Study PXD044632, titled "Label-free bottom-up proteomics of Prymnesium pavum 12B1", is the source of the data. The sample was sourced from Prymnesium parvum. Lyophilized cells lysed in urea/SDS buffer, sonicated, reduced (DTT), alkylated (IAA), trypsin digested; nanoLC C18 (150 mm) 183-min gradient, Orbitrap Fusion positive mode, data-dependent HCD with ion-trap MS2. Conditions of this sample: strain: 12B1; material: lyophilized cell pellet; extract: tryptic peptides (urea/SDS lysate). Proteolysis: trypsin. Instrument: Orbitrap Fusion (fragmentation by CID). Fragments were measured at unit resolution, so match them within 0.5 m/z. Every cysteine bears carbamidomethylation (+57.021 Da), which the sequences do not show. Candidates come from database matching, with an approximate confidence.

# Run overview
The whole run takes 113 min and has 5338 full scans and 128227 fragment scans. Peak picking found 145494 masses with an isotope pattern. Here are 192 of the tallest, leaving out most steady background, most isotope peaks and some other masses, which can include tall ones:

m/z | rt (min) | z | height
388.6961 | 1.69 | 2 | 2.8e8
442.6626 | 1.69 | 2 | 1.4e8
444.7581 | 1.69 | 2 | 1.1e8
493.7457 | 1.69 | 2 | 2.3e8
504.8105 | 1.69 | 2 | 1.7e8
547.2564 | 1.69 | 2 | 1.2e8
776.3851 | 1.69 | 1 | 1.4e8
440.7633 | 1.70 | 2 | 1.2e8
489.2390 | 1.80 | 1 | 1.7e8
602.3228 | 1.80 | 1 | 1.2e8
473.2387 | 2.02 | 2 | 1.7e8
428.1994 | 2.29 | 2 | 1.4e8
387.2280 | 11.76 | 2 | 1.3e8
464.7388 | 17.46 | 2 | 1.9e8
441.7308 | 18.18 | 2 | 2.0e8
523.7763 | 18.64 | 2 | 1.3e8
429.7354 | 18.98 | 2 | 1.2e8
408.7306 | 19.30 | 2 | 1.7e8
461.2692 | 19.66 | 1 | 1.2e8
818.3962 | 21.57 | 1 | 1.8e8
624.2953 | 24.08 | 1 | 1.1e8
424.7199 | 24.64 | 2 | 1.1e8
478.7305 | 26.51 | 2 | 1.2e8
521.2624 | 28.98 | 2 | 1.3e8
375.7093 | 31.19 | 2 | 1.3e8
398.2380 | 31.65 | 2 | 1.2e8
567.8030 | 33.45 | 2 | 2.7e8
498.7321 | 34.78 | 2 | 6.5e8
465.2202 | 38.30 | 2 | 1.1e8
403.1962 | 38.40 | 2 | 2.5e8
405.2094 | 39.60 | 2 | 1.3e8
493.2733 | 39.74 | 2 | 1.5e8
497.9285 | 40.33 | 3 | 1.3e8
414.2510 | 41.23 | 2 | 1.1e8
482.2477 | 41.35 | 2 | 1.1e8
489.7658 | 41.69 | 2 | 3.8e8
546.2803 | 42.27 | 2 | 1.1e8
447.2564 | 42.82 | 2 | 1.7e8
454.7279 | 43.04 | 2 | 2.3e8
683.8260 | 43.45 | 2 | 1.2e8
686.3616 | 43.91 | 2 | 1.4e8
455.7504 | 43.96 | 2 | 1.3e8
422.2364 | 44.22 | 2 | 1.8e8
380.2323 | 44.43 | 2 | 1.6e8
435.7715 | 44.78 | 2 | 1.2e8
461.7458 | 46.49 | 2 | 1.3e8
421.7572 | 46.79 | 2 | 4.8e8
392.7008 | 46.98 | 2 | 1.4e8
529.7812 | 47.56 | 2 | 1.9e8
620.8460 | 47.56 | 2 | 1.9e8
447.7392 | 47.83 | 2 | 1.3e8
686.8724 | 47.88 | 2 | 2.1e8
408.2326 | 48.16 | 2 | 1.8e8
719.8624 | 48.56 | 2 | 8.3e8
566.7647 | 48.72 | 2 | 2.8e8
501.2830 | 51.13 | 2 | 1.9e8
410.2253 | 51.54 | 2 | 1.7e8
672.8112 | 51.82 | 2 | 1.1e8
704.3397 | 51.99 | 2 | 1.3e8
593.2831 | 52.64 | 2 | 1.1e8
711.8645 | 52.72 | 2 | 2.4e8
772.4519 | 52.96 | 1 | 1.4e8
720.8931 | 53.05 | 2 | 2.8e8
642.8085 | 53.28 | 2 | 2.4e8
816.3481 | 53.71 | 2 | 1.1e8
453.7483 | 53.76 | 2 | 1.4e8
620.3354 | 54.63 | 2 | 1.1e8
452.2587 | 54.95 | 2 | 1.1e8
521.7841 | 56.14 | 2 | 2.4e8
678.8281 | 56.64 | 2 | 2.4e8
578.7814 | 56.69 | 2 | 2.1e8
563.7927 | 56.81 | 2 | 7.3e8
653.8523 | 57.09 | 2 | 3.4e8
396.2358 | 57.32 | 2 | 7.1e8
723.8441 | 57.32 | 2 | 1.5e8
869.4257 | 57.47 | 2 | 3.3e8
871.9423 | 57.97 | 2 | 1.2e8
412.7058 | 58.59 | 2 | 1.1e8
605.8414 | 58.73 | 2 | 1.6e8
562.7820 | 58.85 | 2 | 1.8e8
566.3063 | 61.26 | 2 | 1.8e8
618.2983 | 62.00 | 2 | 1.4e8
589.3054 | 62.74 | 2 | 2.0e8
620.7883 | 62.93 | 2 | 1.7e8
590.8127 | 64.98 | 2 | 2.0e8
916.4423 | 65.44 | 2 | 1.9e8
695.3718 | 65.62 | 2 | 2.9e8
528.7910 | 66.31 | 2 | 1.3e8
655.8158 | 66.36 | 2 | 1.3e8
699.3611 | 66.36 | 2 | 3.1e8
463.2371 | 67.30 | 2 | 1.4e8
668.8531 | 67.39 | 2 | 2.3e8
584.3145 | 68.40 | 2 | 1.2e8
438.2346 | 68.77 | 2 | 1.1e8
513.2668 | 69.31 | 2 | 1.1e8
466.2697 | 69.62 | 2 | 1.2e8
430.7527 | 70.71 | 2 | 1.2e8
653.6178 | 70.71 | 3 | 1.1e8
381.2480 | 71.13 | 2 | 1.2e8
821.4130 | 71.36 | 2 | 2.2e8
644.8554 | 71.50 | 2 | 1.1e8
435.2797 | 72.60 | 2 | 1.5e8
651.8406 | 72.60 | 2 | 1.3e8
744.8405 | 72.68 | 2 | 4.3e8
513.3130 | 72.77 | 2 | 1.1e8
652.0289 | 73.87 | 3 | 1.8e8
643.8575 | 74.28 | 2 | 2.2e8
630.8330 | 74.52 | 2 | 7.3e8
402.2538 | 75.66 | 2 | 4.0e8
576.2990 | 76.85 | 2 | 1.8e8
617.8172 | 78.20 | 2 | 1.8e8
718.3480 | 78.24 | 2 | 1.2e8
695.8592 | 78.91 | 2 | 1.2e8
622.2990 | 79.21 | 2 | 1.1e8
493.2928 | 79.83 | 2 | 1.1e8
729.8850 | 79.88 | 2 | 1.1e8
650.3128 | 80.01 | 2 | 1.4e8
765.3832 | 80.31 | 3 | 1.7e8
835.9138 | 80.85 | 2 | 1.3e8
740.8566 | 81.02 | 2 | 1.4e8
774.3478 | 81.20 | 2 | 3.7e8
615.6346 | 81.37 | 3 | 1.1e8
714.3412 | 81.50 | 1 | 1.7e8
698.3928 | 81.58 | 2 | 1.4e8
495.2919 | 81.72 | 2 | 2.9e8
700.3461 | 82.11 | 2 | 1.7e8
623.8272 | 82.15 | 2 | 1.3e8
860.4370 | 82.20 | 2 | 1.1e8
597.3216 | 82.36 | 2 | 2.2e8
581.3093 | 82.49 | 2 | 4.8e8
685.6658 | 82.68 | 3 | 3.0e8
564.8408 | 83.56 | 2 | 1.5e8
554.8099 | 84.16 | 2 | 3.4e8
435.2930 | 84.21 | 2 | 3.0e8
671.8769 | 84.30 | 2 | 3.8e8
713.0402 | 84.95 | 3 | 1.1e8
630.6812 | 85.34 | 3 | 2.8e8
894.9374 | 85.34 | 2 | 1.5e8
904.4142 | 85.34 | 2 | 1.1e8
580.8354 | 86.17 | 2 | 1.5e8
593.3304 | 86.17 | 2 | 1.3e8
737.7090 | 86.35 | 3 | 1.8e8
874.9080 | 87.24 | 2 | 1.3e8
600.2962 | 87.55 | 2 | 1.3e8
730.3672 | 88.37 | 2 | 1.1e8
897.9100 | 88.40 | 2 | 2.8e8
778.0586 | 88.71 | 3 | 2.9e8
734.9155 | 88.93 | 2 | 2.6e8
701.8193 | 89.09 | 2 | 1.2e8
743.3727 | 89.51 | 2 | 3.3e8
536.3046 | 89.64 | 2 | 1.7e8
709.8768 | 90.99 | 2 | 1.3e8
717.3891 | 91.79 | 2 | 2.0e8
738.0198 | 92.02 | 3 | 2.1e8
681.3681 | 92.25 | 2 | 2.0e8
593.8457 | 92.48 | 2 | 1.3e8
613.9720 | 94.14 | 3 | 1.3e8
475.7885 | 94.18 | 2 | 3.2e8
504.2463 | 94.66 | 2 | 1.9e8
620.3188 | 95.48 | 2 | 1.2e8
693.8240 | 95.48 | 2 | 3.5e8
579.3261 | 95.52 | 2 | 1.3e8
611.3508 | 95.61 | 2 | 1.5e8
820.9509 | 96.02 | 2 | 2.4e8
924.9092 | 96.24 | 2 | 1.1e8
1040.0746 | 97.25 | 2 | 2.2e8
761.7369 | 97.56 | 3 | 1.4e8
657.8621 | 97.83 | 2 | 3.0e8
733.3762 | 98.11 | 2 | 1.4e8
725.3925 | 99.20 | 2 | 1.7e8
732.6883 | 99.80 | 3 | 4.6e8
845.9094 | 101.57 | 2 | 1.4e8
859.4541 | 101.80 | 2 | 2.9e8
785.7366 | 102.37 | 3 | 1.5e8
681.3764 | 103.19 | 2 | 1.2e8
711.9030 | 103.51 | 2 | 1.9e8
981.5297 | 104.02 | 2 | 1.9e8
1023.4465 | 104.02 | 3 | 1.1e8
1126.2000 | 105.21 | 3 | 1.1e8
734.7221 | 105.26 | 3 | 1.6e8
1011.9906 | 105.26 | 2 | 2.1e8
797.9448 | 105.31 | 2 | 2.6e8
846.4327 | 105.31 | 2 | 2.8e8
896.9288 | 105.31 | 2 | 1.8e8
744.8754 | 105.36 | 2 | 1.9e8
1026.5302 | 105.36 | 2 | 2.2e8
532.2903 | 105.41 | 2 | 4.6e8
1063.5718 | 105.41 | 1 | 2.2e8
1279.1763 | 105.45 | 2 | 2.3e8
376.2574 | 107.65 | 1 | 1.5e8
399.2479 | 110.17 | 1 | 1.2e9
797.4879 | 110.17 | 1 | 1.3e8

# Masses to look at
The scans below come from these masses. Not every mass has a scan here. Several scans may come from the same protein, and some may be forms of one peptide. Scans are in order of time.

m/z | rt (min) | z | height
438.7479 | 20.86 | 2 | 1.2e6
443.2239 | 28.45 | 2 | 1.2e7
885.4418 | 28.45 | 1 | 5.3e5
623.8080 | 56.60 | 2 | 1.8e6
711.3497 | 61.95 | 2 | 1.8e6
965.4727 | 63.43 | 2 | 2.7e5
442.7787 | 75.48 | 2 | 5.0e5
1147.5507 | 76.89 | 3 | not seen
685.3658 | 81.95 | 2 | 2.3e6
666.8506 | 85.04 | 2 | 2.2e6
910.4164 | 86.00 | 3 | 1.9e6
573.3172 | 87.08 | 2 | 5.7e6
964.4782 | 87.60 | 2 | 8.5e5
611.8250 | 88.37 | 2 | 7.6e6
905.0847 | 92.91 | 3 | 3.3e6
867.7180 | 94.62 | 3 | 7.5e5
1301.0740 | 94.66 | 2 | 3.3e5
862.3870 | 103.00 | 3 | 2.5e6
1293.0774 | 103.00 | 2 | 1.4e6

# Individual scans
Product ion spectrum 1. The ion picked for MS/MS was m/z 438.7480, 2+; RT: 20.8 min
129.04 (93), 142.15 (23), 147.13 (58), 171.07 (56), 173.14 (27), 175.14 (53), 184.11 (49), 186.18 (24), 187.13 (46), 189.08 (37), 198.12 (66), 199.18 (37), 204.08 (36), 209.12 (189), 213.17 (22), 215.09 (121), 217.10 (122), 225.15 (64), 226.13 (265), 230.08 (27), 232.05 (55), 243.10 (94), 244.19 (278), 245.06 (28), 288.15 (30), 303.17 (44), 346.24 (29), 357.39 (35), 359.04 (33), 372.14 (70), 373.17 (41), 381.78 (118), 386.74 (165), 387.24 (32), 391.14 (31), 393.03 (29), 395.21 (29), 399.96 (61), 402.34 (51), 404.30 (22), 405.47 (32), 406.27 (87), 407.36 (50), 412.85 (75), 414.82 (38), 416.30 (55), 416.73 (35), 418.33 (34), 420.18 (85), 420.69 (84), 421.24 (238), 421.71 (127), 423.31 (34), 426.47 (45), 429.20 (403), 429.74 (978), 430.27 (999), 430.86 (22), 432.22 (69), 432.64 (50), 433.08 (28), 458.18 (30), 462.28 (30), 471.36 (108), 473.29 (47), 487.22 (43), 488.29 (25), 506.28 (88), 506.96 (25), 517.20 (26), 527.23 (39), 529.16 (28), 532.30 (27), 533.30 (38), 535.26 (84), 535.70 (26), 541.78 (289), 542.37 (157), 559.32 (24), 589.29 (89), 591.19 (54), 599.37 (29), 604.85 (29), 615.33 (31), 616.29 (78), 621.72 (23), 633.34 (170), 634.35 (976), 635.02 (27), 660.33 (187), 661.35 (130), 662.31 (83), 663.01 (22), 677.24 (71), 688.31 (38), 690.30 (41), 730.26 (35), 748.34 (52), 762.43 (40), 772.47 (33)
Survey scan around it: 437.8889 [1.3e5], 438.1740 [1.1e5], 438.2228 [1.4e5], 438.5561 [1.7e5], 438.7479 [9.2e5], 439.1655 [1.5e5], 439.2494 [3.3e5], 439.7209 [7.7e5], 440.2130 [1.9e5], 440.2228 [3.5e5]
Fragment matches:
429.74 → p-H2O++
634.35 → y5
244.19 → y2
226.13 → b2-NH3 or y2-H2O
633.34 → b5
215.09 → a2
381.78 → y6++
471.36 → y4
243.10 → b2
129.04 → y1-H2O
406.27 → b3
225.15 → b2-H2O
147.13 → y1
762.43 → y6
615.33 → b5-H2O
Suggested sequence: NKYNLPK [0.99]
From: Large ribosomal subunit protein uL18 C-terminal eukaryotes domain-containing protein (AB1Y20_023237, A0AB34JFM4)

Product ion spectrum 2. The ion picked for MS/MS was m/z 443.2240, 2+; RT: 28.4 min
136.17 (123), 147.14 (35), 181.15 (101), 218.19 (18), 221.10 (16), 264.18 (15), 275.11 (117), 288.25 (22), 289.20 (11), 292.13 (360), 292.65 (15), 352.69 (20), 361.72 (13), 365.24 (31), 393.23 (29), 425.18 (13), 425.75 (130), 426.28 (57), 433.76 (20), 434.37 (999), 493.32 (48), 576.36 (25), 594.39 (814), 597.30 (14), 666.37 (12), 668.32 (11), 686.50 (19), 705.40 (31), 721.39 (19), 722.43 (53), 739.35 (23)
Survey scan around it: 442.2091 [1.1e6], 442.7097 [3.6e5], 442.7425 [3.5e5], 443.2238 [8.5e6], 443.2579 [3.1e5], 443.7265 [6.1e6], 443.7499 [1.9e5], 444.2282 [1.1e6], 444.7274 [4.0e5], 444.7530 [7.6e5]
Fragment matches:
434.37 → p-H2O++
594.39 → y5
292.13 → b2
275.11 → b2-NH3
147.14 → y1
705.40 → y6-NH3
393.23 → b3
576.36 → y5-H2O
739.35 → b6
352.69 → y6-H2O++
721.39 → b6-H2O
218.19 → y2
264.18 → a2
668.32 → b5
Suggested sequence: YQTQFAK [0.99]
From: Large ribosomal subunit protein uL18 C-terminal eukaryotes domain-containing protein (AB1Y20_023237, A0AB34JFM4)

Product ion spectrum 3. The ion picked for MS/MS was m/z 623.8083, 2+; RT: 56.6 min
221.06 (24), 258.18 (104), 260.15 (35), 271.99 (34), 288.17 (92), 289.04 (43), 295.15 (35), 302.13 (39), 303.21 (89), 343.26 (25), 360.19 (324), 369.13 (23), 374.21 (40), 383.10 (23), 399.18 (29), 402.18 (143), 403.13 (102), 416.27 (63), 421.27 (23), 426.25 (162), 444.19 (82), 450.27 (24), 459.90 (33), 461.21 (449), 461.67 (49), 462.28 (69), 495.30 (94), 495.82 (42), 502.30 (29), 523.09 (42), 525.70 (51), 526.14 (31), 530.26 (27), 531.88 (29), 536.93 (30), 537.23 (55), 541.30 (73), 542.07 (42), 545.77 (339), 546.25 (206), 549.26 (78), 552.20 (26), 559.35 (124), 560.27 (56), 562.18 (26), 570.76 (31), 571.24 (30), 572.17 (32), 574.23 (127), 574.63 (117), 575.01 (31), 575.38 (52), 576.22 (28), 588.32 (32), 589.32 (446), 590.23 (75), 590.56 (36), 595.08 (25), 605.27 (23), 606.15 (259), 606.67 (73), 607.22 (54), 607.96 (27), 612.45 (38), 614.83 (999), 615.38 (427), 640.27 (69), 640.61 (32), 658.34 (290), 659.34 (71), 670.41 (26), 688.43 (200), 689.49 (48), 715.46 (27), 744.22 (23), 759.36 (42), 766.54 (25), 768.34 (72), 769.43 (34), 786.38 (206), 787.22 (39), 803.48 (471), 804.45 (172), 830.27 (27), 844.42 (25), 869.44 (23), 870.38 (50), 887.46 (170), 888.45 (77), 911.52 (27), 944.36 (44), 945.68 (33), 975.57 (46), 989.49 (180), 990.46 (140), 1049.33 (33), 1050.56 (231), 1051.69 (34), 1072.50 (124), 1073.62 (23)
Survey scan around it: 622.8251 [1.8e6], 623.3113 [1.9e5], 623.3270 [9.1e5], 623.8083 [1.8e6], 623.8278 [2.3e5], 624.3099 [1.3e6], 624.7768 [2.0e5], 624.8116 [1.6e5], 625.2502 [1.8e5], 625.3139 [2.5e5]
Fragment matches:
614.83 → p-H2O++
803.48 → y7
461.21 → y4
589.32 → y5
545.77 → y9++
360.19 → y3
658.34 → b6
786.38 → b7
688.43 → y6
989.49 → y8
804.45 → y7 M+1
887.46 → b8
426.25 → b4-H2O
402.18 → y7++
990.46 → y8 M+1
1072.50 → b10
559.35 → b5
258.18 → b3
495.30 → y8++
303.21 → y2
444.19 → b4 or y4-NH3
888.45 → b8 M+1
590.23 → y5 M+1
541.30 → b5-H2O
768.34 → b7-H2O
659.34 → b6 M+1
640.27 → b6-H2O
416.27 → a4
560.27 → b5 M+1
870.38 → b8-NH3
689.49 → y6 M+1
787.22 → b7 M+1
670.41 → y6-H2O
1073.62 → b10 M+1
869.44 → b8-H2O
Suggested sequence: GVTWDVQTGQR [0.99]
From: ABC transporter domain-containing protein (AB1Y20_022863, A0AB34JEY9)

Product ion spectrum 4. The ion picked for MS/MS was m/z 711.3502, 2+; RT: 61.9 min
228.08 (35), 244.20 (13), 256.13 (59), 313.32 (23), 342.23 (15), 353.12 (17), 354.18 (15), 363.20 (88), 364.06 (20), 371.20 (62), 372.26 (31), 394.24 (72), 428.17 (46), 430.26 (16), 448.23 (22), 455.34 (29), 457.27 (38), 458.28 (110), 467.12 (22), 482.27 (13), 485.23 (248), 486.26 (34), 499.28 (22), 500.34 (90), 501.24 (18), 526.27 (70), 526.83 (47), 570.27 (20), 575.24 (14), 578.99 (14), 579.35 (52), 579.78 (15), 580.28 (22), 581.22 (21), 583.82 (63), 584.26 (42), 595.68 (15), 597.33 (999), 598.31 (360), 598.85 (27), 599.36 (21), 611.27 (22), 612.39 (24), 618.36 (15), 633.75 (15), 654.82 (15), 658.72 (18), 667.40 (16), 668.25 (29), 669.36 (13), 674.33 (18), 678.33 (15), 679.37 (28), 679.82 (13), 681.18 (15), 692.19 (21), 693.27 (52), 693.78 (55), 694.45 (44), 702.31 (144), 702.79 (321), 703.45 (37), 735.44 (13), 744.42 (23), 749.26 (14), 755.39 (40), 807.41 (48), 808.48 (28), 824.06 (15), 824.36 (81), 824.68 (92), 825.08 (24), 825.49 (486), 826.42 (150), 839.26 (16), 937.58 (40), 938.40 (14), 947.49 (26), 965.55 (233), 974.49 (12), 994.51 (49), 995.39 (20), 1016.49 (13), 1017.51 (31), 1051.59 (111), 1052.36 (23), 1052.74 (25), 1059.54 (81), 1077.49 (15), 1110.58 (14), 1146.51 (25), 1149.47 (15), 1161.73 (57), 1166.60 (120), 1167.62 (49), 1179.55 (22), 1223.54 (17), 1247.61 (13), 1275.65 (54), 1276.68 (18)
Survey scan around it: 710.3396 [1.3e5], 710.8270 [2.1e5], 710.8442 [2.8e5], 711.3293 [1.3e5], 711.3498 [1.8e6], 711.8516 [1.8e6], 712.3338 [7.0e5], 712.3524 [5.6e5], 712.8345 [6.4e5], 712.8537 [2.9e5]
Fragment matches:
597.33 → y5
825.49 → b9
702.79 → p-H2O++
485.23 → b6
826.42 → b9 M+1
1166.60 → y11
1051.59 → y10
500.34 → y4
363.20 → y3
1059.54 → b11
824.36 → y7
526.27 → y10++
583.82 → y11++
371.20 → b4
256.13 → b3
1275.65 → b13
579.35 → y5-H2O
1167.62 → y11 M+1
994.51 → y9
428.17 → b5
937.58 → y8
457.27 → a6
228.08 → a3
486.26 → b6 M+1
1146.51 → b12
570.27 → a7
995.39 → y9 M+1
364.06 → y3 M+1
501.24 → y4 M+1
1276.68 → b13 M+1
938.40 → y8 M+1
Suggested sequence: [+27.9949]-GAVDGGLNIPHSEK [0.90]
From: Large ribosomal subunit protein uL18 C-terminal eukaryotes domain-containing protein (AB1Y20_023237, A0AB34JFM4)

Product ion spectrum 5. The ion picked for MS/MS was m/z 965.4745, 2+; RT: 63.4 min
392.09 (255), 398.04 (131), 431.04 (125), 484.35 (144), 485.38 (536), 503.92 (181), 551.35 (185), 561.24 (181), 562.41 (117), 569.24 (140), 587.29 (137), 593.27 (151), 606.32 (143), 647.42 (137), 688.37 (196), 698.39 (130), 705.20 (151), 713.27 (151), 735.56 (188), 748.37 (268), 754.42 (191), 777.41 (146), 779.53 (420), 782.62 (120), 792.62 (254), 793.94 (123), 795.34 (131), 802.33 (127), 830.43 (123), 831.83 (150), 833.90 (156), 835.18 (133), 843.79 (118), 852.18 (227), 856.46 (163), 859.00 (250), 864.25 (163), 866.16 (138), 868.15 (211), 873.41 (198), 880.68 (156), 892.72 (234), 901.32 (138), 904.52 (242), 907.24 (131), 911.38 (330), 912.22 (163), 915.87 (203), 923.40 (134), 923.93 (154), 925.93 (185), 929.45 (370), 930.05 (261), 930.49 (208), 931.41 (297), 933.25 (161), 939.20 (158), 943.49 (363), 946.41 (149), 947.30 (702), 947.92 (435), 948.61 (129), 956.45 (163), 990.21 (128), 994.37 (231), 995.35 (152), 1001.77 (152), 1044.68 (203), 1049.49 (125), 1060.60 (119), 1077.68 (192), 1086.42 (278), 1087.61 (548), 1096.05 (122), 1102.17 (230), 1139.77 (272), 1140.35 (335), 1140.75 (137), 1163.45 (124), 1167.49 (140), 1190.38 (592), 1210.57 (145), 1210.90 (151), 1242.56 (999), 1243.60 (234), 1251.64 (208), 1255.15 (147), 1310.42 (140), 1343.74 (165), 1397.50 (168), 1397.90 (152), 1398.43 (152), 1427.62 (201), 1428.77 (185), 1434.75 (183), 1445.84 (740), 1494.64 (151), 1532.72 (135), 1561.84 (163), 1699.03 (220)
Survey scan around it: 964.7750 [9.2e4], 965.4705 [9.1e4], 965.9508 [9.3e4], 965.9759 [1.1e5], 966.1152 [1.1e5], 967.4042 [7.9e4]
Fragment matches:
1242.56 → y13
1445.84 → b15
485.38 → y5
943.49 → y10
930.05 → y19++
1243.60 → y13 M+1
1699.03 → b18
1044.68 → y11
1427.62 → b15-H2O
873.41 → y18++
688.37 → b7
1428.77 → b15-H2O M+1
1343.74 → y14
856.46 → y9
956.45 → p-H2O++
569.24 → b6-H2O
587.29 → b6
Suggested sequence: AIEGTDTPTTSSGNLPGVGR [0.90]
From: FHA domain-containing protein (AB1Y20_023520, A0AB34JHB0)

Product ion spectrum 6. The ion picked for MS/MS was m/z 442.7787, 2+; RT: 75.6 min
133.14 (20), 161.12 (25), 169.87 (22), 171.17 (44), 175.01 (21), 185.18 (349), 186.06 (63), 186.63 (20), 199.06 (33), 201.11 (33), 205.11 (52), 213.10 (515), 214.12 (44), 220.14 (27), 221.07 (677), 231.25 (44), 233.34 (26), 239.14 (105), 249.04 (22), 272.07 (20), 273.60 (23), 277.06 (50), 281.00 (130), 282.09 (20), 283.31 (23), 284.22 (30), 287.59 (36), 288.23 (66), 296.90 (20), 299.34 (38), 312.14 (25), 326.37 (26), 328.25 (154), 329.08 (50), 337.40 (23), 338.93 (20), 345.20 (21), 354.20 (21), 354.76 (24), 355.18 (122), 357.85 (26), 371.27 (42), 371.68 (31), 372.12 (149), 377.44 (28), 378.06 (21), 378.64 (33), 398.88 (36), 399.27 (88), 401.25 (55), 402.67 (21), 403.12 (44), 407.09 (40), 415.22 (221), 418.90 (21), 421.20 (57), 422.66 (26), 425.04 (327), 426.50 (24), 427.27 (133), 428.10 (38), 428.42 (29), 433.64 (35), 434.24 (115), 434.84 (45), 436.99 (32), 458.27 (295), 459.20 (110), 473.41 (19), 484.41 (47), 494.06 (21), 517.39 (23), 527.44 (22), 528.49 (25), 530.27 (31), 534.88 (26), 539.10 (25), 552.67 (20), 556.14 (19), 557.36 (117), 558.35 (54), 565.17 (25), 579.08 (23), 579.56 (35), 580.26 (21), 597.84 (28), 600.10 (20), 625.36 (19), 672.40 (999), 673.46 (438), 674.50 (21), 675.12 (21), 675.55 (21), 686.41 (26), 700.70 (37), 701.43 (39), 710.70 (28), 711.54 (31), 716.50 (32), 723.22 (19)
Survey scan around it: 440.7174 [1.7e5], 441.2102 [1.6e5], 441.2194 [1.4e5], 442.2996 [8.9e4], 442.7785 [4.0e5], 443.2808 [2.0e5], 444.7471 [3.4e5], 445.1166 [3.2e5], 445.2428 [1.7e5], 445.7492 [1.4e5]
Fragment matches:
672.40 → y6
213.10 → b2
673.46 → y6 M+1
185.18 → a2
458.27 → y4
328.25 → b3
427.27 → b4
557.36 → y5
459.20 → y4 M+1
399.27 → a4
288.23 → y2
401.25 → y3
558.35 → y5 M+1
428.10 → b4 M+1
175.01 → y1
Suggested sequence: VLDVGLIR [0.99]
From: Large ribosomal subunit protein uL18 C-terminal eukaryotes domain-containing protein (AB1Y20_023237, A0AB34JFM4)

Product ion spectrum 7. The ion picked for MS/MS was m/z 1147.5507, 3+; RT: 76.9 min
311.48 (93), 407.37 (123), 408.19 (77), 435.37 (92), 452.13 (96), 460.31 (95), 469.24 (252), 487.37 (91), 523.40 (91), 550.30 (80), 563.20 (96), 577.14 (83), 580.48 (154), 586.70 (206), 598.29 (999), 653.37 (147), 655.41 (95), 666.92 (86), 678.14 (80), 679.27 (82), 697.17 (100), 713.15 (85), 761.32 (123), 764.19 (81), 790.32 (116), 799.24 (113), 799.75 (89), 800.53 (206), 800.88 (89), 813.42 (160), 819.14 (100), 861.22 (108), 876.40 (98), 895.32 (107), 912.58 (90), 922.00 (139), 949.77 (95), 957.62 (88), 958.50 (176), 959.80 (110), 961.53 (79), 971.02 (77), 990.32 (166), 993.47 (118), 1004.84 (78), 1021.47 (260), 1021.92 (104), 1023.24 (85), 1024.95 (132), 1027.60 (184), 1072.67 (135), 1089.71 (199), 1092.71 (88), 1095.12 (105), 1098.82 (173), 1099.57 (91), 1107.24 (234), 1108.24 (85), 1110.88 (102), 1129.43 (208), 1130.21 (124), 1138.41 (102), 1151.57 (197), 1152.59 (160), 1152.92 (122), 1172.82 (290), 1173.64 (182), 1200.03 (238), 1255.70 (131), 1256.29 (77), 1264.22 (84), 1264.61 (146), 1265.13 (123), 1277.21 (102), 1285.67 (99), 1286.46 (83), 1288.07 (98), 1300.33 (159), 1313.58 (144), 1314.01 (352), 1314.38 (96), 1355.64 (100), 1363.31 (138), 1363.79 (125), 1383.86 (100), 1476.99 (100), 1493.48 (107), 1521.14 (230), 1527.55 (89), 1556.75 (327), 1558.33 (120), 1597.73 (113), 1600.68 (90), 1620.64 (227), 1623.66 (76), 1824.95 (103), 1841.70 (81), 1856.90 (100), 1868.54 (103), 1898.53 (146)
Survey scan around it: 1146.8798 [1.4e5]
Fragment matches:
1314.01 → y27++
1172.82 → y11
1021.47 → y21++
1200.03 → y25++
1107.24 → y23++
1521.14 → y31++
1620.64 → y33++
1173.64 → y11 M+1
813.42 → b8
1363.31 → y28++
1597.73 → y16
895.32 → b9-NH3
876.40 → y27+++
912.58 → b9 or b19-H2O++
1264.22 → y26++
1841.70 → b19
1623.66 → b17-H2O
Suggested sequence: QAQAEGEVVQADATGADAEPAAADGPEDKVVTLSK selected as M+2 [0.85]
From: ABC transporter domain-containing protein (AB1Y20_022863, A0AB34JEY9)

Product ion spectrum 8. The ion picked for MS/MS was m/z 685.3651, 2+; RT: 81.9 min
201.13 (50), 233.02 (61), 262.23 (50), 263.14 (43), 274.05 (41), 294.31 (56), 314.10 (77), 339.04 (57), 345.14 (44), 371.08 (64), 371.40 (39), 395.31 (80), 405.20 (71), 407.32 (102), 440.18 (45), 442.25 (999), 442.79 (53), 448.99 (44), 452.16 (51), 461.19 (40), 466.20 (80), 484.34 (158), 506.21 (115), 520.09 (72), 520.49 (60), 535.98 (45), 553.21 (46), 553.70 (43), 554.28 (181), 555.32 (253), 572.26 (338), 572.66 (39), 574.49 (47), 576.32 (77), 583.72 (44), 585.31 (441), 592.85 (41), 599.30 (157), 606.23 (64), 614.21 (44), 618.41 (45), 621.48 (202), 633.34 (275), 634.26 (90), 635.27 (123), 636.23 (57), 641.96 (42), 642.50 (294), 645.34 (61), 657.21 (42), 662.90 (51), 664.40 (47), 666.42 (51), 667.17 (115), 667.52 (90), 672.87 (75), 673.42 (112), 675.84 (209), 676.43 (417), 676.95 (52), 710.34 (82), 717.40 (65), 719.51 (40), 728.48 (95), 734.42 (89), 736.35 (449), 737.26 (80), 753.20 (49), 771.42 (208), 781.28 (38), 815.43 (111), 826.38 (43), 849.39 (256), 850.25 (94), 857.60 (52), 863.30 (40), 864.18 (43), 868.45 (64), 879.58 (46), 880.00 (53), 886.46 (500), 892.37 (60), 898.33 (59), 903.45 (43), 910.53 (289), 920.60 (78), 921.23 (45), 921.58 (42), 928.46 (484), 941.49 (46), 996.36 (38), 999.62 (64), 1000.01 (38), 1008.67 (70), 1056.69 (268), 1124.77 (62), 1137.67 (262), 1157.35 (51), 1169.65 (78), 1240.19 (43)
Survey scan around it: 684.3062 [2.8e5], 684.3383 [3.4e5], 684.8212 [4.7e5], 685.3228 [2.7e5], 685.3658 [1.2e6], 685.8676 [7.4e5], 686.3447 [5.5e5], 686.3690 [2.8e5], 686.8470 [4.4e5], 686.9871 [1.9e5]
Fragment matches:
442.25 → y4
886.46 → y8
928.46 → b9
585.31 → y11++
676.43 → p-H2O++
642.50 → y6
910.53 → b9-H2O
1056.69 → y10
555.32 → y5
771.42 → y7
484.34 → b5
599.30 → b6
815.43 → b8
728.48 → b7
710.34 → b7-H2O
466.20 → b5-H2O
1169.65 → y11
314.10 → b3
868.45 → y8-H2O
999.62 → y9
201.13 → b2
345.14 → y3
Suggested sequence: AELGLDESLPVAR [0.99]
From: ABC transporter domain-containing protein (AB1Y20_022863, A0AB34JEY9)

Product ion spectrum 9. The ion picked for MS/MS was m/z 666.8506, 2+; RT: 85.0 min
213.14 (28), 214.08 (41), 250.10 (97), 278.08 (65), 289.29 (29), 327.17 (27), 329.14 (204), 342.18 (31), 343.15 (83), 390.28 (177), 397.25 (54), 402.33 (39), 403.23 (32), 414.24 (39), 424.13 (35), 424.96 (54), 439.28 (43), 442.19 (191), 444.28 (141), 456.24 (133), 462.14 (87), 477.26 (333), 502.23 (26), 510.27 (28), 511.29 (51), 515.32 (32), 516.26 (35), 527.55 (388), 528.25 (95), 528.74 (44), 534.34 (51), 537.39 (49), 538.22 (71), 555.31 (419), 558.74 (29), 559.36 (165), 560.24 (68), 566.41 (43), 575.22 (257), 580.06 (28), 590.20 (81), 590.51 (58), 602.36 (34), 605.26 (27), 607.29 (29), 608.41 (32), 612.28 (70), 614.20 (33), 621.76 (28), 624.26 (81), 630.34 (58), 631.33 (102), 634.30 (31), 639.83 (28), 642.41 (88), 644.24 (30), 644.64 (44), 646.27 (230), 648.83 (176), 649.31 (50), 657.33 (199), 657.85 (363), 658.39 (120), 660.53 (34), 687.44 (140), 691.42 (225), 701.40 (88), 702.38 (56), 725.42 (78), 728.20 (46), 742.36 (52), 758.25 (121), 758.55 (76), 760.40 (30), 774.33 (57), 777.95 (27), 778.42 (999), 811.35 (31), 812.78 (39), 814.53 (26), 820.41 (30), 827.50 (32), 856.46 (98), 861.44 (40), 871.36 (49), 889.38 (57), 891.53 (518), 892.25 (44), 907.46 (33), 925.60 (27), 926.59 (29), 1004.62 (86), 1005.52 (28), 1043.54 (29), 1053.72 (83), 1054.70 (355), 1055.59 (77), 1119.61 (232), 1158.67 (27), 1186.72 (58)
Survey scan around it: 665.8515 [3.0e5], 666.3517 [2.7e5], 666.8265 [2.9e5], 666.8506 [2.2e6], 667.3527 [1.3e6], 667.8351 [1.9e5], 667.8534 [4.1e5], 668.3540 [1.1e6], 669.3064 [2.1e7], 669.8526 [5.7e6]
Fragment matches:
778.42 → y8
891.53 → y9
555.31 → b5
657.85 → p-H2O++
477.26 → y5
1119.61 → y11
691.42 → y7
329.14 → b3
442.19 → b4
390.28 → y4
856.46 → b8
642.41 → b6
1004.62 → y10
624.26 → b6-H2O
590.20 → y6
725.42 → b7-H2O
538.22 → b5-NH3
1186.72 → b12
537.39 → b5-H2O
214.08 → b2
414.24 → a4
760.40 → y8-H2O
926.59 → b9-NH3
1005.52 → y10 M+1
1158.67 → a12
925.60 → b9-H2O
Suggested sequence: VNDLLSTLSGGEK [0.99]
From: ABC transporter domain-containing protein (AB1Y20_022863, A0AB34JEY9)

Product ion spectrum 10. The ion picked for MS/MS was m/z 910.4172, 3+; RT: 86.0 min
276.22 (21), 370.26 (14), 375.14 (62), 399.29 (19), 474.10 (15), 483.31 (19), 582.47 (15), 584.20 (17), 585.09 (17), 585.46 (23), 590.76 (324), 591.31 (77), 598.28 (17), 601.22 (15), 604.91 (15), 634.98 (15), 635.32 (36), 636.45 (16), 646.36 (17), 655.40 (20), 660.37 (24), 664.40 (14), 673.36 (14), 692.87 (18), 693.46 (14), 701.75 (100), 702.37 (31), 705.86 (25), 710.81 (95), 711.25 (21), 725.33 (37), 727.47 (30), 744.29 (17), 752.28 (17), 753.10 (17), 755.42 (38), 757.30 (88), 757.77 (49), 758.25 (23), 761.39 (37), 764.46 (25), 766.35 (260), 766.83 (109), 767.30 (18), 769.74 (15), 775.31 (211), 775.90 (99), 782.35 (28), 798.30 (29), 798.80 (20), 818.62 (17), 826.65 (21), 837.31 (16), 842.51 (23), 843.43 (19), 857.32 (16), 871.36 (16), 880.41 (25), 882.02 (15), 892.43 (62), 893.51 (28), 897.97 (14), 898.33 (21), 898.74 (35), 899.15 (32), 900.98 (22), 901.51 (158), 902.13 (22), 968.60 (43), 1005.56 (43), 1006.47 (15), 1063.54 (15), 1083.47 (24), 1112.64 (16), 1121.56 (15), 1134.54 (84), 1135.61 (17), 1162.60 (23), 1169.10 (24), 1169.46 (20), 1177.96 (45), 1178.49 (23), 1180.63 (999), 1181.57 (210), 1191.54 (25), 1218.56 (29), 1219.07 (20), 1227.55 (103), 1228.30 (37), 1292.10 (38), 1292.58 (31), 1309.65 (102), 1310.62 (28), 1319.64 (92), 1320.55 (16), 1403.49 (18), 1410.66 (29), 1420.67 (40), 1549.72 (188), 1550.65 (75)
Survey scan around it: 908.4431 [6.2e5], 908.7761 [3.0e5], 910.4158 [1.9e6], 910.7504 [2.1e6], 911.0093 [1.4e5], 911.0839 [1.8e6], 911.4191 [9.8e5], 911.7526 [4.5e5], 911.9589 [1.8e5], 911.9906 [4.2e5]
Fragment matches:
1180.63 → y10
590.76 → y10++
766.35 → b13-H2O++
775.31 → b13++
1181.57 → y10 M+1
1549.72 → b13
1227.55 → b21++
1309.65 → y11
701.75 → b12-H2O++
710.81 → b12++
1319.64 → b11
1134.54 → b9
1550.65 → b13 M+1
375.14 → y3
1177.96 → b20++
968.60 → y8
1005.56 → b8
1420.67 → b12
635.32 → y5
727.47 → b6
798.30 → y14++
1410.66 → y12
1218.56 → b21-H2O++
1310.62 → y11 M+1
782.35 → y6
764.46 → y6-H2O
705.86 → y12++
1191.54 → b10
1169.10 → b20-H2O++
660.37 → b11++
1083.47 → y9
1162.60 → y10-H2O
842.51 → b7
900.98 → b16-H2O++
276.22 → y2
1135.61 → b9 M+1
636.45 → y5 M+1
1320.55 → b11 M+1
1006.47 → b8 M+1
Suggested sequence: KLQLDEDYEGQTEPDGEM[+15.9949]FLVEK [0.99]
From: Large ribosomal subunit protein uL18 C-terminal eukaryotes domain-containing protein (AB1Y20_023237, A0AB34JFM4)

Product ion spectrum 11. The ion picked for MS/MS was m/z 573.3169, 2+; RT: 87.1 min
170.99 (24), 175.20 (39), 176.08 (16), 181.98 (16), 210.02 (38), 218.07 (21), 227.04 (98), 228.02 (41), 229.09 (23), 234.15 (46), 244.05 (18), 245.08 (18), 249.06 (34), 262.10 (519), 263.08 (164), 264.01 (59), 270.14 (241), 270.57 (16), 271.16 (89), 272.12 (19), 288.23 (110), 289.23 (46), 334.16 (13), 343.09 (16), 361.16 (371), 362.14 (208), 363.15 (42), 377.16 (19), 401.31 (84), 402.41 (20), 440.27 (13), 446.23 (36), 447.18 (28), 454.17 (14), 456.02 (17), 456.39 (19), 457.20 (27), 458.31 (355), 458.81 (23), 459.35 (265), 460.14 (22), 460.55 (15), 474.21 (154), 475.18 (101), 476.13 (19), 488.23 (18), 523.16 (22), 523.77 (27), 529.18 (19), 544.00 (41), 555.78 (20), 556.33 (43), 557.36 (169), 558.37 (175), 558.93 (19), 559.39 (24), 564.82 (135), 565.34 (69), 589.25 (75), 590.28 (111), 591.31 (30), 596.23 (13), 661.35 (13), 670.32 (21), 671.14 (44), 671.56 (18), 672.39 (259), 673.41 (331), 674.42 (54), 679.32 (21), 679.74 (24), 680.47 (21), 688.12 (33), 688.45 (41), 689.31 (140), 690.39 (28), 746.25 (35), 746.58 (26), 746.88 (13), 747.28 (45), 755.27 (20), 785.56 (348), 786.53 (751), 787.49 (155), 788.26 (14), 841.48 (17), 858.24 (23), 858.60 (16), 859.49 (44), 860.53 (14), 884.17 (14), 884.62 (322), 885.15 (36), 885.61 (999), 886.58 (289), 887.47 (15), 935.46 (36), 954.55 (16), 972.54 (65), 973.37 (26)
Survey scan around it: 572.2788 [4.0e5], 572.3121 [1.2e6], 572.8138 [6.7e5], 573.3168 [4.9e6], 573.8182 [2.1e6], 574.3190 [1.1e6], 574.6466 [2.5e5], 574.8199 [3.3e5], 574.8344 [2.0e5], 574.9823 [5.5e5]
Compared with scan 6, the neutral mass is about 261.08 Da heavier. Shared peaks include scan 6's y1, y2, y3, y4, y5 and y6. Moved by the same mass: scan 6's b2 to 474.21 (b4 here), b3 to 589.25 (b5 here), b4 to 688.45 (b6 here).
Fragment matches:
262.10 → b2
361.16 → b3
458.31 → y4
785.56 → y7
884.62 → y8
672.39 → y6
270.14 → y2-H2O
557.36 → y5
474.21 → b4
288.23 → y2
401.31 → y3
589.25 → b5
234.15 → a2
688.45 → b6
175.20 → y1
446.23 → a4
670.32 → b6-H2O
402.41 → y3 M+1
Suggested sequence: TCVLDVGLIR [0.99]
From: Large ribosomal subunit protein uL18 C-terminal eukaryotes domain-containing protein (AB1Y20_023237, A0AB34JFM4)

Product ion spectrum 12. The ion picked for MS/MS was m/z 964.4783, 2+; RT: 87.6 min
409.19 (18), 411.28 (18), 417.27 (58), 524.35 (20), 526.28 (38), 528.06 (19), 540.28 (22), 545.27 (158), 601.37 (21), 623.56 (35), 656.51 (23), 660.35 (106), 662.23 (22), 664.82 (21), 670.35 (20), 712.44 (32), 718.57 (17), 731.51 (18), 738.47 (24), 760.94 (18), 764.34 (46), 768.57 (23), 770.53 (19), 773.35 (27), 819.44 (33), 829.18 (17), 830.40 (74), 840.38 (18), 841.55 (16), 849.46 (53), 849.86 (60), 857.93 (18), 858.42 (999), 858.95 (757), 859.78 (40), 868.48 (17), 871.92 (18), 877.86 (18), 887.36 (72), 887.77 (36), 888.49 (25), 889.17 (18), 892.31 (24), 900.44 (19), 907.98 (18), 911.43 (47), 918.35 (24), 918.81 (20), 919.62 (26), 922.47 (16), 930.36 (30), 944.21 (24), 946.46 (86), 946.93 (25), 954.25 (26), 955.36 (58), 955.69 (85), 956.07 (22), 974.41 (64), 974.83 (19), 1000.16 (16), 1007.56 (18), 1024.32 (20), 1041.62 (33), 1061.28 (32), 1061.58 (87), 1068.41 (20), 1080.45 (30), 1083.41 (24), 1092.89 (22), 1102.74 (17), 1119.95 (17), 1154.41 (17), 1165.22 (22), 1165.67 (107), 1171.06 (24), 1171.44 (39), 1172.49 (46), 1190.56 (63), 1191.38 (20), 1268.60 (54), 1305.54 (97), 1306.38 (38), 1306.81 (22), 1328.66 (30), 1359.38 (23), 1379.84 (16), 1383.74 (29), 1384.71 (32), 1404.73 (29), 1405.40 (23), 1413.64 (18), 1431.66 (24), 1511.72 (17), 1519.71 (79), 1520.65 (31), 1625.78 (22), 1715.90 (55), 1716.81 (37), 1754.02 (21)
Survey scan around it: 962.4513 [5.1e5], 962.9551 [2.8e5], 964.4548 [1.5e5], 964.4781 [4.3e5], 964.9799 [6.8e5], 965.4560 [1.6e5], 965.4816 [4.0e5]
Fragment matches:
858.42 → y17++
545.27 → y5
660.35 → y6
1305.54 → y13
1061.58 → y11
955.69 → p-H2O++
1519.71 → y15
830.40 → y8
887.36 → y9
974.41 → y10
1190.56 → y12
417.27 → y3
1715.90 → y17
1268.60 → b13
849.46 → b8-H2O
1172.49 → y12-H2O
1306.38 → y13 M+1
1716.81 → y17 M+1
1041.62 → b10
1520.65 → y15 M+1
1080.45 → b11-H2O
1404.73 → y14
1383.74 → b14
773.35 → y7
738.47 → b7
524.35 → b5
1191.38 → y12 M+1
1511.72 → b16
Suggested sequence: LVPVDVDESSGGLDGALER [0.99]
From: Methylosome subunit pICln (AB1Y20_009784, A0AB34K5H8)

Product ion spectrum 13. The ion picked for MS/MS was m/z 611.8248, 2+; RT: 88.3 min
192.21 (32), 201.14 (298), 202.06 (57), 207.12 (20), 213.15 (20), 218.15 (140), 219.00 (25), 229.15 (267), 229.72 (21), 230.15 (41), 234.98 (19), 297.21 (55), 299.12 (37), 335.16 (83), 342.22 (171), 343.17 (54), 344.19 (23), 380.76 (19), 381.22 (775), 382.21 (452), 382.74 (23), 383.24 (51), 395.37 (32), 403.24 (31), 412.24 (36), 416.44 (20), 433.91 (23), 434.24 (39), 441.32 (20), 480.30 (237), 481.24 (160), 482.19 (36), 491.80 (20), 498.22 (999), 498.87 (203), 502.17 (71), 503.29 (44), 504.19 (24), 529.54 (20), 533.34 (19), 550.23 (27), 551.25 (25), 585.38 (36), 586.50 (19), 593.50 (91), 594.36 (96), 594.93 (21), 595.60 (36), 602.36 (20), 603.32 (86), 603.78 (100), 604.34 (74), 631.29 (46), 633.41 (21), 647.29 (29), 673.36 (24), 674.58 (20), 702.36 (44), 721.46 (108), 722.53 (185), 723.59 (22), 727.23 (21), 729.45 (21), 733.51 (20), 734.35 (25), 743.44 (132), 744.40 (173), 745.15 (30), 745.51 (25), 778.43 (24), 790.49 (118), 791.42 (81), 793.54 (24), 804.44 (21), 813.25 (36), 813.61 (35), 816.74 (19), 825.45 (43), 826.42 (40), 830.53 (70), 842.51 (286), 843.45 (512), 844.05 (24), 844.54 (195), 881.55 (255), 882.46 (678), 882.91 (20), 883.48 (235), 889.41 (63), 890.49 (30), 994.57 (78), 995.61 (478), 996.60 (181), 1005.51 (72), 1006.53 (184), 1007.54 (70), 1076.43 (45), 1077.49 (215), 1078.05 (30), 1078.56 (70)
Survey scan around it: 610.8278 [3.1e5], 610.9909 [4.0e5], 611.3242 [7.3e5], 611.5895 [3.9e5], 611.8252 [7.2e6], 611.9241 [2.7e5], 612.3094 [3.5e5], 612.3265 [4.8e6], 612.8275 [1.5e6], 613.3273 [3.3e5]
Fragment matches:
498.22 → y8++
381.22 → y3
201.14 → a2 or y2-NH3
842.51 → b7
229.15 → b2
881.55 → y7
480.30 → y4
342.22 → b3
218.15 → y2
743.44 → b6
721.46 → y6
593.50 → y5
994.57 → y8
1005.51 → b8
502.17 → b4
825.45 → b7-NH3
Suggested sequence: DIICQIVYAK [0.99]
From: Large ribosomal subunit protein uL18 C-terminal eukaryotes domain-containing protein (AB1Y20_023237, A0AB34JFM4)

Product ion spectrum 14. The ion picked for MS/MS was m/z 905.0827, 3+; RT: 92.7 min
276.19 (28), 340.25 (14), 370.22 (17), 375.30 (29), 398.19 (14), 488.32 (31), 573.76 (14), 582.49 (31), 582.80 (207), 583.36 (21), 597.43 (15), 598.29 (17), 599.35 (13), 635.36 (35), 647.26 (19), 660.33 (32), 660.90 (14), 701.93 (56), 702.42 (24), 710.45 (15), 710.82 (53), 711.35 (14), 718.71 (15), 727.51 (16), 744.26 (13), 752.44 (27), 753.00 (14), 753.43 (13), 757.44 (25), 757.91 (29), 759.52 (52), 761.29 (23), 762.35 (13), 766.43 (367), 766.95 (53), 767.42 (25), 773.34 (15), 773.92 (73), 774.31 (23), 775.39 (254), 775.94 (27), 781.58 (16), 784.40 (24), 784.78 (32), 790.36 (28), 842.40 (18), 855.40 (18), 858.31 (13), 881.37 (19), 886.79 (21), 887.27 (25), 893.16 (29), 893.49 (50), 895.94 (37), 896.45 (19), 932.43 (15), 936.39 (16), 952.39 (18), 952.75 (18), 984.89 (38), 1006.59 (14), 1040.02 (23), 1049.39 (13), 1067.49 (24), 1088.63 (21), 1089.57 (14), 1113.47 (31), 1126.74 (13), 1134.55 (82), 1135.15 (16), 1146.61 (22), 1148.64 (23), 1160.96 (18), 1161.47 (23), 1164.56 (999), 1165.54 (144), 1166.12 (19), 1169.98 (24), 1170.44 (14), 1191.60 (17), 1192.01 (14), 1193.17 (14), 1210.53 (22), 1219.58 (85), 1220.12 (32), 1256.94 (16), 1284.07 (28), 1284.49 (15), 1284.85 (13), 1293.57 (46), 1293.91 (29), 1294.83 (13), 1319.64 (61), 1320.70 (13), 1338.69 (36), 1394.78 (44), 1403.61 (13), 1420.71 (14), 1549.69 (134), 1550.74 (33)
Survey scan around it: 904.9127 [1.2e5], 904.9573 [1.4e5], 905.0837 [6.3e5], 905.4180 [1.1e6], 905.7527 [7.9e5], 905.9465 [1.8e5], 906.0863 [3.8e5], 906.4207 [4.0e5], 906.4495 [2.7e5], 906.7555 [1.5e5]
Compared with scan 10, the neutral mass is about 16.00 Da lighter. Shared peaks include that scan's b11++, b12, b12++, b13, b13++, y2, y3 and y5. Moved by the same mass, divided by the ion's charge: that scan's b20++ to 1169.98, b21++ to 1219.58, y6 to 766.43, y9 to 1067.49, y10 to 1164.56.
Fragment matches:
1164.56 → y10
766.43 → y6
775.39 → b13++
582.80 → y10++
1165.54 → y10 M+1
1549.69 → b13
1219.58 → b21++
1134.55 → b9
1319.64 → b11
701.93 → b12-H2O++
710.82 → b12++
1293.57 → y11
1394.78 → y12
635.36 → y5
1550.74 → b13 M+1
660.33 → b11++
1113.47 → b19++
488.32 → y4
375.30 → y3
790.36 → y14++
276.19 → y2
1169.98 → b20++
1067.49 → y9
1040.02 → b18++
1146.61 → y10-H2O
1210.53 → b21-H2O++
1420.71 → b12
1320.70 → b11 M+1
Suggested sequence: KLQLDEDYEGQTEPDGEMFLVEK [0.99]
From: Large ribosomal subunit protein uL18 C-terminal eukaryotes domain-containing protein (AB1Y20_023237, A0AB34JFM4)

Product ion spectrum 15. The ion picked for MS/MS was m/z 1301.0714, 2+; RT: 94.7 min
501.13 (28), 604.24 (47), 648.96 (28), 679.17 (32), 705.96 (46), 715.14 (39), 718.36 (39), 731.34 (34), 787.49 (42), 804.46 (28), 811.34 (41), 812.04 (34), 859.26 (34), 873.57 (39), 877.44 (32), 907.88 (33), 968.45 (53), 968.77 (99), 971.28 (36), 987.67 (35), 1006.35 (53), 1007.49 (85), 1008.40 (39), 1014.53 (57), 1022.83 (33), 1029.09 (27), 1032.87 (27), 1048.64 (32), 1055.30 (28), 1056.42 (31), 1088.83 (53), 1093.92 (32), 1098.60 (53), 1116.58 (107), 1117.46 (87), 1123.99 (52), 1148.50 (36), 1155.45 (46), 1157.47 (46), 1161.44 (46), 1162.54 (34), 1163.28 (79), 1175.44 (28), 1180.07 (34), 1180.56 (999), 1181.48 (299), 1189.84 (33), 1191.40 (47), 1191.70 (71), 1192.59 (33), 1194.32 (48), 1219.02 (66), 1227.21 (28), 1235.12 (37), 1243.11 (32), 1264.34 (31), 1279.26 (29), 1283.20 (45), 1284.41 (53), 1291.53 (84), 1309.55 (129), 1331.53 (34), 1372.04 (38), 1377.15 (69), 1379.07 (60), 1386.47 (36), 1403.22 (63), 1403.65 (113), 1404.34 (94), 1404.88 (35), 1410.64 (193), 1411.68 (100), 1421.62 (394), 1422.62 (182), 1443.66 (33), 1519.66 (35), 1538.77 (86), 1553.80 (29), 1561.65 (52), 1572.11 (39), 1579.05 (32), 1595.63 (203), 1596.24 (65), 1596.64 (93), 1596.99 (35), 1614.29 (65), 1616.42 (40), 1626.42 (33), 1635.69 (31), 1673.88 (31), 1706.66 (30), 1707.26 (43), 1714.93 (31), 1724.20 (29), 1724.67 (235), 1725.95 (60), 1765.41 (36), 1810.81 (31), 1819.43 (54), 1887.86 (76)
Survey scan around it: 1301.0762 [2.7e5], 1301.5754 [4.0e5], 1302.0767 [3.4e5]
Relative to scan 10, this peptide measures about 128.10 Da lighter. Shared peaks include that scan's y8, y10, y11 and y12. Shifted by that mass: that scan's b8 to 877.44 (b7 here), b9 to 1006.35 (b8 here), b11 to 1191.70 (b10 here), b13 to 1421.62 (b12 here).
Fragment matches:
1180.56 → y10
1421.62 → b12
1181.48 → y10 M+1
1724.67 → y15
1595.63 → y14
1410.64 → y12
1422.62 → b12 M+1
1309.55 → y11
1403.65 → b12-H2O
1411.68 → y12 M+1
968.77 → y8
1538.77 → y13
1291.53 → y11-H2O
1887.86 → y16
1191.70 → b10
1006.35 → b8
859.26 → b7-H2O
1192.59 → b10 M+1
877.44 → b7
Suggested sequence: LQLDEDYEGQTEPDGEM[+15.9949]FLVEK [0.90]
From: Large ribosomal subunit protein uL18 C-terminal eukaryotes domain-containing protein (AB1Y20_023237, A0AB34JFM4)

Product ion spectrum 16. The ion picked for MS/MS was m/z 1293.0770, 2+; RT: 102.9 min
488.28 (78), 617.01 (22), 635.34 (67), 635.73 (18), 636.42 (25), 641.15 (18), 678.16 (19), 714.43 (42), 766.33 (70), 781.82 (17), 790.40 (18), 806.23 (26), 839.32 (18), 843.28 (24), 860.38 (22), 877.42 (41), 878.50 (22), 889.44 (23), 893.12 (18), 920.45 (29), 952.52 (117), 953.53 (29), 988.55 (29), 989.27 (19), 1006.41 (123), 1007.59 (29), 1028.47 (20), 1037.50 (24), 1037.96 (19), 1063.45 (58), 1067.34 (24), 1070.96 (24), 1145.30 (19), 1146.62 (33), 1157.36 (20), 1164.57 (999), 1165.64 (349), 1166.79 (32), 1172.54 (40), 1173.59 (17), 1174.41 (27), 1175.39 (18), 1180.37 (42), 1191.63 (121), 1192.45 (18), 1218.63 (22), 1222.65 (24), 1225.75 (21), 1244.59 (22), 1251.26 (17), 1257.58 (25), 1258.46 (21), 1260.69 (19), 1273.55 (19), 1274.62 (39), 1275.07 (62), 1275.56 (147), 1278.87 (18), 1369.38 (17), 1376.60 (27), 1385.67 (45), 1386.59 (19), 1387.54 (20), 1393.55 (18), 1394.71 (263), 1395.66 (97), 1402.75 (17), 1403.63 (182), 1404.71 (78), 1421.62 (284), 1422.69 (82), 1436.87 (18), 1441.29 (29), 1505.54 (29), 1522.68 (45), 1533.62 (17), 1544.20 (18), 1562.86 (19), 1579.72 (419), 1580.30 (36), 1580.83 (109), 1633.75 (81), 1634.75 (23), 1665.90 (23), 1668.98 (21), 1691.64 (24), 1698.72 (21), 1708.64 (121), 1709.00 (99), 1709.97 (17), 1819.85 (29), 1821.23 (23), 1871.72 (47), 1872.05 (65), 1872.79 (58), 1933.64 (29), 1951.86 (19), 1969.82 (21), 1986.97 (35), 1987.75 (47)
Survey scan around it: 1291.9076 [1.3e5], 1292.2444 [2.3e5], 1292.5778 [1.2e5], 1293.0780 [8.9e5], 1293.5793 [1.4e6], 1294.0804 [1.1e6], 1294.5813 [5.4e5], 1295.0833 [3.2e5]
Against scan 15, this peptide measures about 15.99 Da lighter. Shared peaks include scan 15's b8, b10 and b12. Moved by the same mass: scan 15's y8 to 952.52, y10 to 1164.57, y12 to 1394.71, y13 to 1522.68, y14 to 1579.72.
Fragment matches:
1164.57 → y10
1579.72 → y14
1165.64 → y10 M+1
1421.62 → b12
1394.71 → y12
1403.63 → b12-H2O
1275.56 → b11-NH3 or y11-H2O
1006.41 → b8
1708.64 → y15
1191.63 → b10
952.52 → y8
1395.66 → y12 M+1
1422.69 → b12 M+1
1633.75 → b14
488.28 → y4
766.33 → y6
635.34 → y5
1063.45 → b9
1522.68 → y13
714.43 → b6
1172.54 → y20++
1274.62 → b11-H2O
1986.97 → y17
1146.62 → y10-H2O
1819.85 → b16
953.53 → y8 M+1
988.55 → b8-H2O
1007.59 → b8 M+1
1376.60 → y12-H2O
1174.41 → b10-NH3
1634.75 → b14 M+1
860.38 → b7-NH3
1969.82 → y17-NH3
1192.45 → b10 M+1
1175.39 → b10-NH3 M+1
Suggested sequence: LQLDEDYEGQTEPDGEMFLVEK [0.99]
From: Large ribosomal subunit protein uL18 C-terminal eukaryotes domain-containing protein (AB1Y20_023237, A0AB34JFM4)

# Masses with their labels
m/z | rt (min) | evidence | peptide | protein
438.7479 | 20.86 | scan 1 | NKYNLPK | Large ribosomal subunit protein uL18 C-terminal eukaryotes domain-containing protein (A0AB34JFM4)
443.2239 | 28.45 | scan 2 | YQTQFAK | Large ribosomal subunit protein uL18 C-terminal eukaryotes domain-containing protein (A0AB34JFM4)
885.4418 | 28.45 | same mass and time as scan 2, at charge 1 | YQTQFAK | Large ribosomal subunit protein uL18 C-terminal eukaryotes domain-containing protein (A0AB34JFM4)
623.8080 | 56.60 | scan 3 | GVTWDVQTGQR | ABC transporter domain-containing protein (A0AB34JEY9)
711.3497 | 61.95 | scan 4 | [+27.9949]-GAVDGGLNIPHSEK | Large ribosomal subunit protein uL18 C-terminal eukaryotes domain-containing protein (A0AB34JFM4)
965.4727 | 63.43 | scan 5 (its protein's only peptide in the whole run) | AIEGTDTPTTSSGNLPGVGR | FHA domain-containing protein (A0AB34JHB0) (rests on one peptide)
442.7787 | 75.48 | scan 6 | VLDVGLIR | Large ribosomal subunit protein uL18 C-terminal eukaryotes domain-containing protein (A0AB34JFM4)
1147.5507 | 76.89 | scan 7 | QAQAEGEVVQADATGADAEPAAADGPEDKVVTLSK selected as M+2 | ABC transporter domain-containing protein (A0AB34JEY9)
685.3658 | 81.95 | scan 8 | AELGLDESLPVAR | ABC transporter domain-containing protein (A0AB34JEY9)
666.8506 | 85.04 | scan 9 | VNDLLSTLSGGEK | ABC transporter domain-containing protein (A0AB34JEY9)
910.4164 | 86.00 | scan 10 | KLQLDEDYEGQTEPDGEM[+15.9949]FLVEK | Large ribosomal subunit protein uL18 C-terminal eukaryotes domain-containing protein (A0AB34JFM4)
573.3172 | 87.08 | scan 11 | TCVLDVGLIR | Large ribosomal subunit protein uL18 C-terminal eukaryotes domain-containing protein (A0AB34JFM4)
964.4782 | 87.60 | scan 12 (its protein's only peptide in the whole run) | LVPVDVDESSGGLDGALER | Methylosome subunit pICln (A0AB34K5H8) (rests on one peptide)
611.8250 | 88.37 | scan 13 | DIICQIVYAK | Large ribosomal subunit protein uL18 C-terminal eukaryotes domain-containing protein (A0AB34JFM4)
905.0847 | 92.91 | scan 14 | KLQLDEDYEGQTEPDGEMFLVEK | Large ribosomal subunit protein uL18 C-terminal eukaryotes domain-containing protein (A0AB34JFM4)
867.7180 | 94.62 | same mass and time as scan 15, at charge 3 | LQLDEDYEGQTEPDGEM[+15.9949]FLVEK | Large ribosomal subunit protein uL18 C-terminal eukaryotes domain-containing protein (A0AB34JFM4)
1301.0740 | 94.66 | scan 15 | LQLDEDYEGQTEPDGEM[+15.9949]FLVEK | Large ribosomal subunit protein uL18 C-terminal eukaryotes domain-containing protein (A0AB34JFM4)
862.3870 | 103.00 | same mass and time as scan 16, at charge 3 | LQLDEDYEGQTEPDGEMFLVEK | Large ribosomal subunit protein uL18 C-terminal eukaryotes domain-containing protein (A0AB34JFM4)
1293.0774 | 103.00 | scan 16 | LQLDEDYEGQTEPDGEMFLVEK | Large ribosomal subunit protein uL18 C-terminal eukaryotes domain-containing protein (A0AB34JFM4)

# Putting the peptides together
- Scans 1, 2, 4, 6, 10, 11, 13, 14, 15 and 16: 8 peptides of Large ribosomal subunit protein uL18 C-terminal eukaryotes domain-containing protein (AB1Y20_023237, A0AB34JFM4). These scans cover residues 42-48, 59-68, 112-134, 142-151, 164-177 and 218-224 of its 302 residues.
- Scans 3, 7, 8 and 9: 4 peptides of ABC transporter domain-containing protein (AB1Y20_022863, A0AB34JEY9). These scans cover residues 134-146, 251-285, 351-361 and 783-795 of its 940 residues.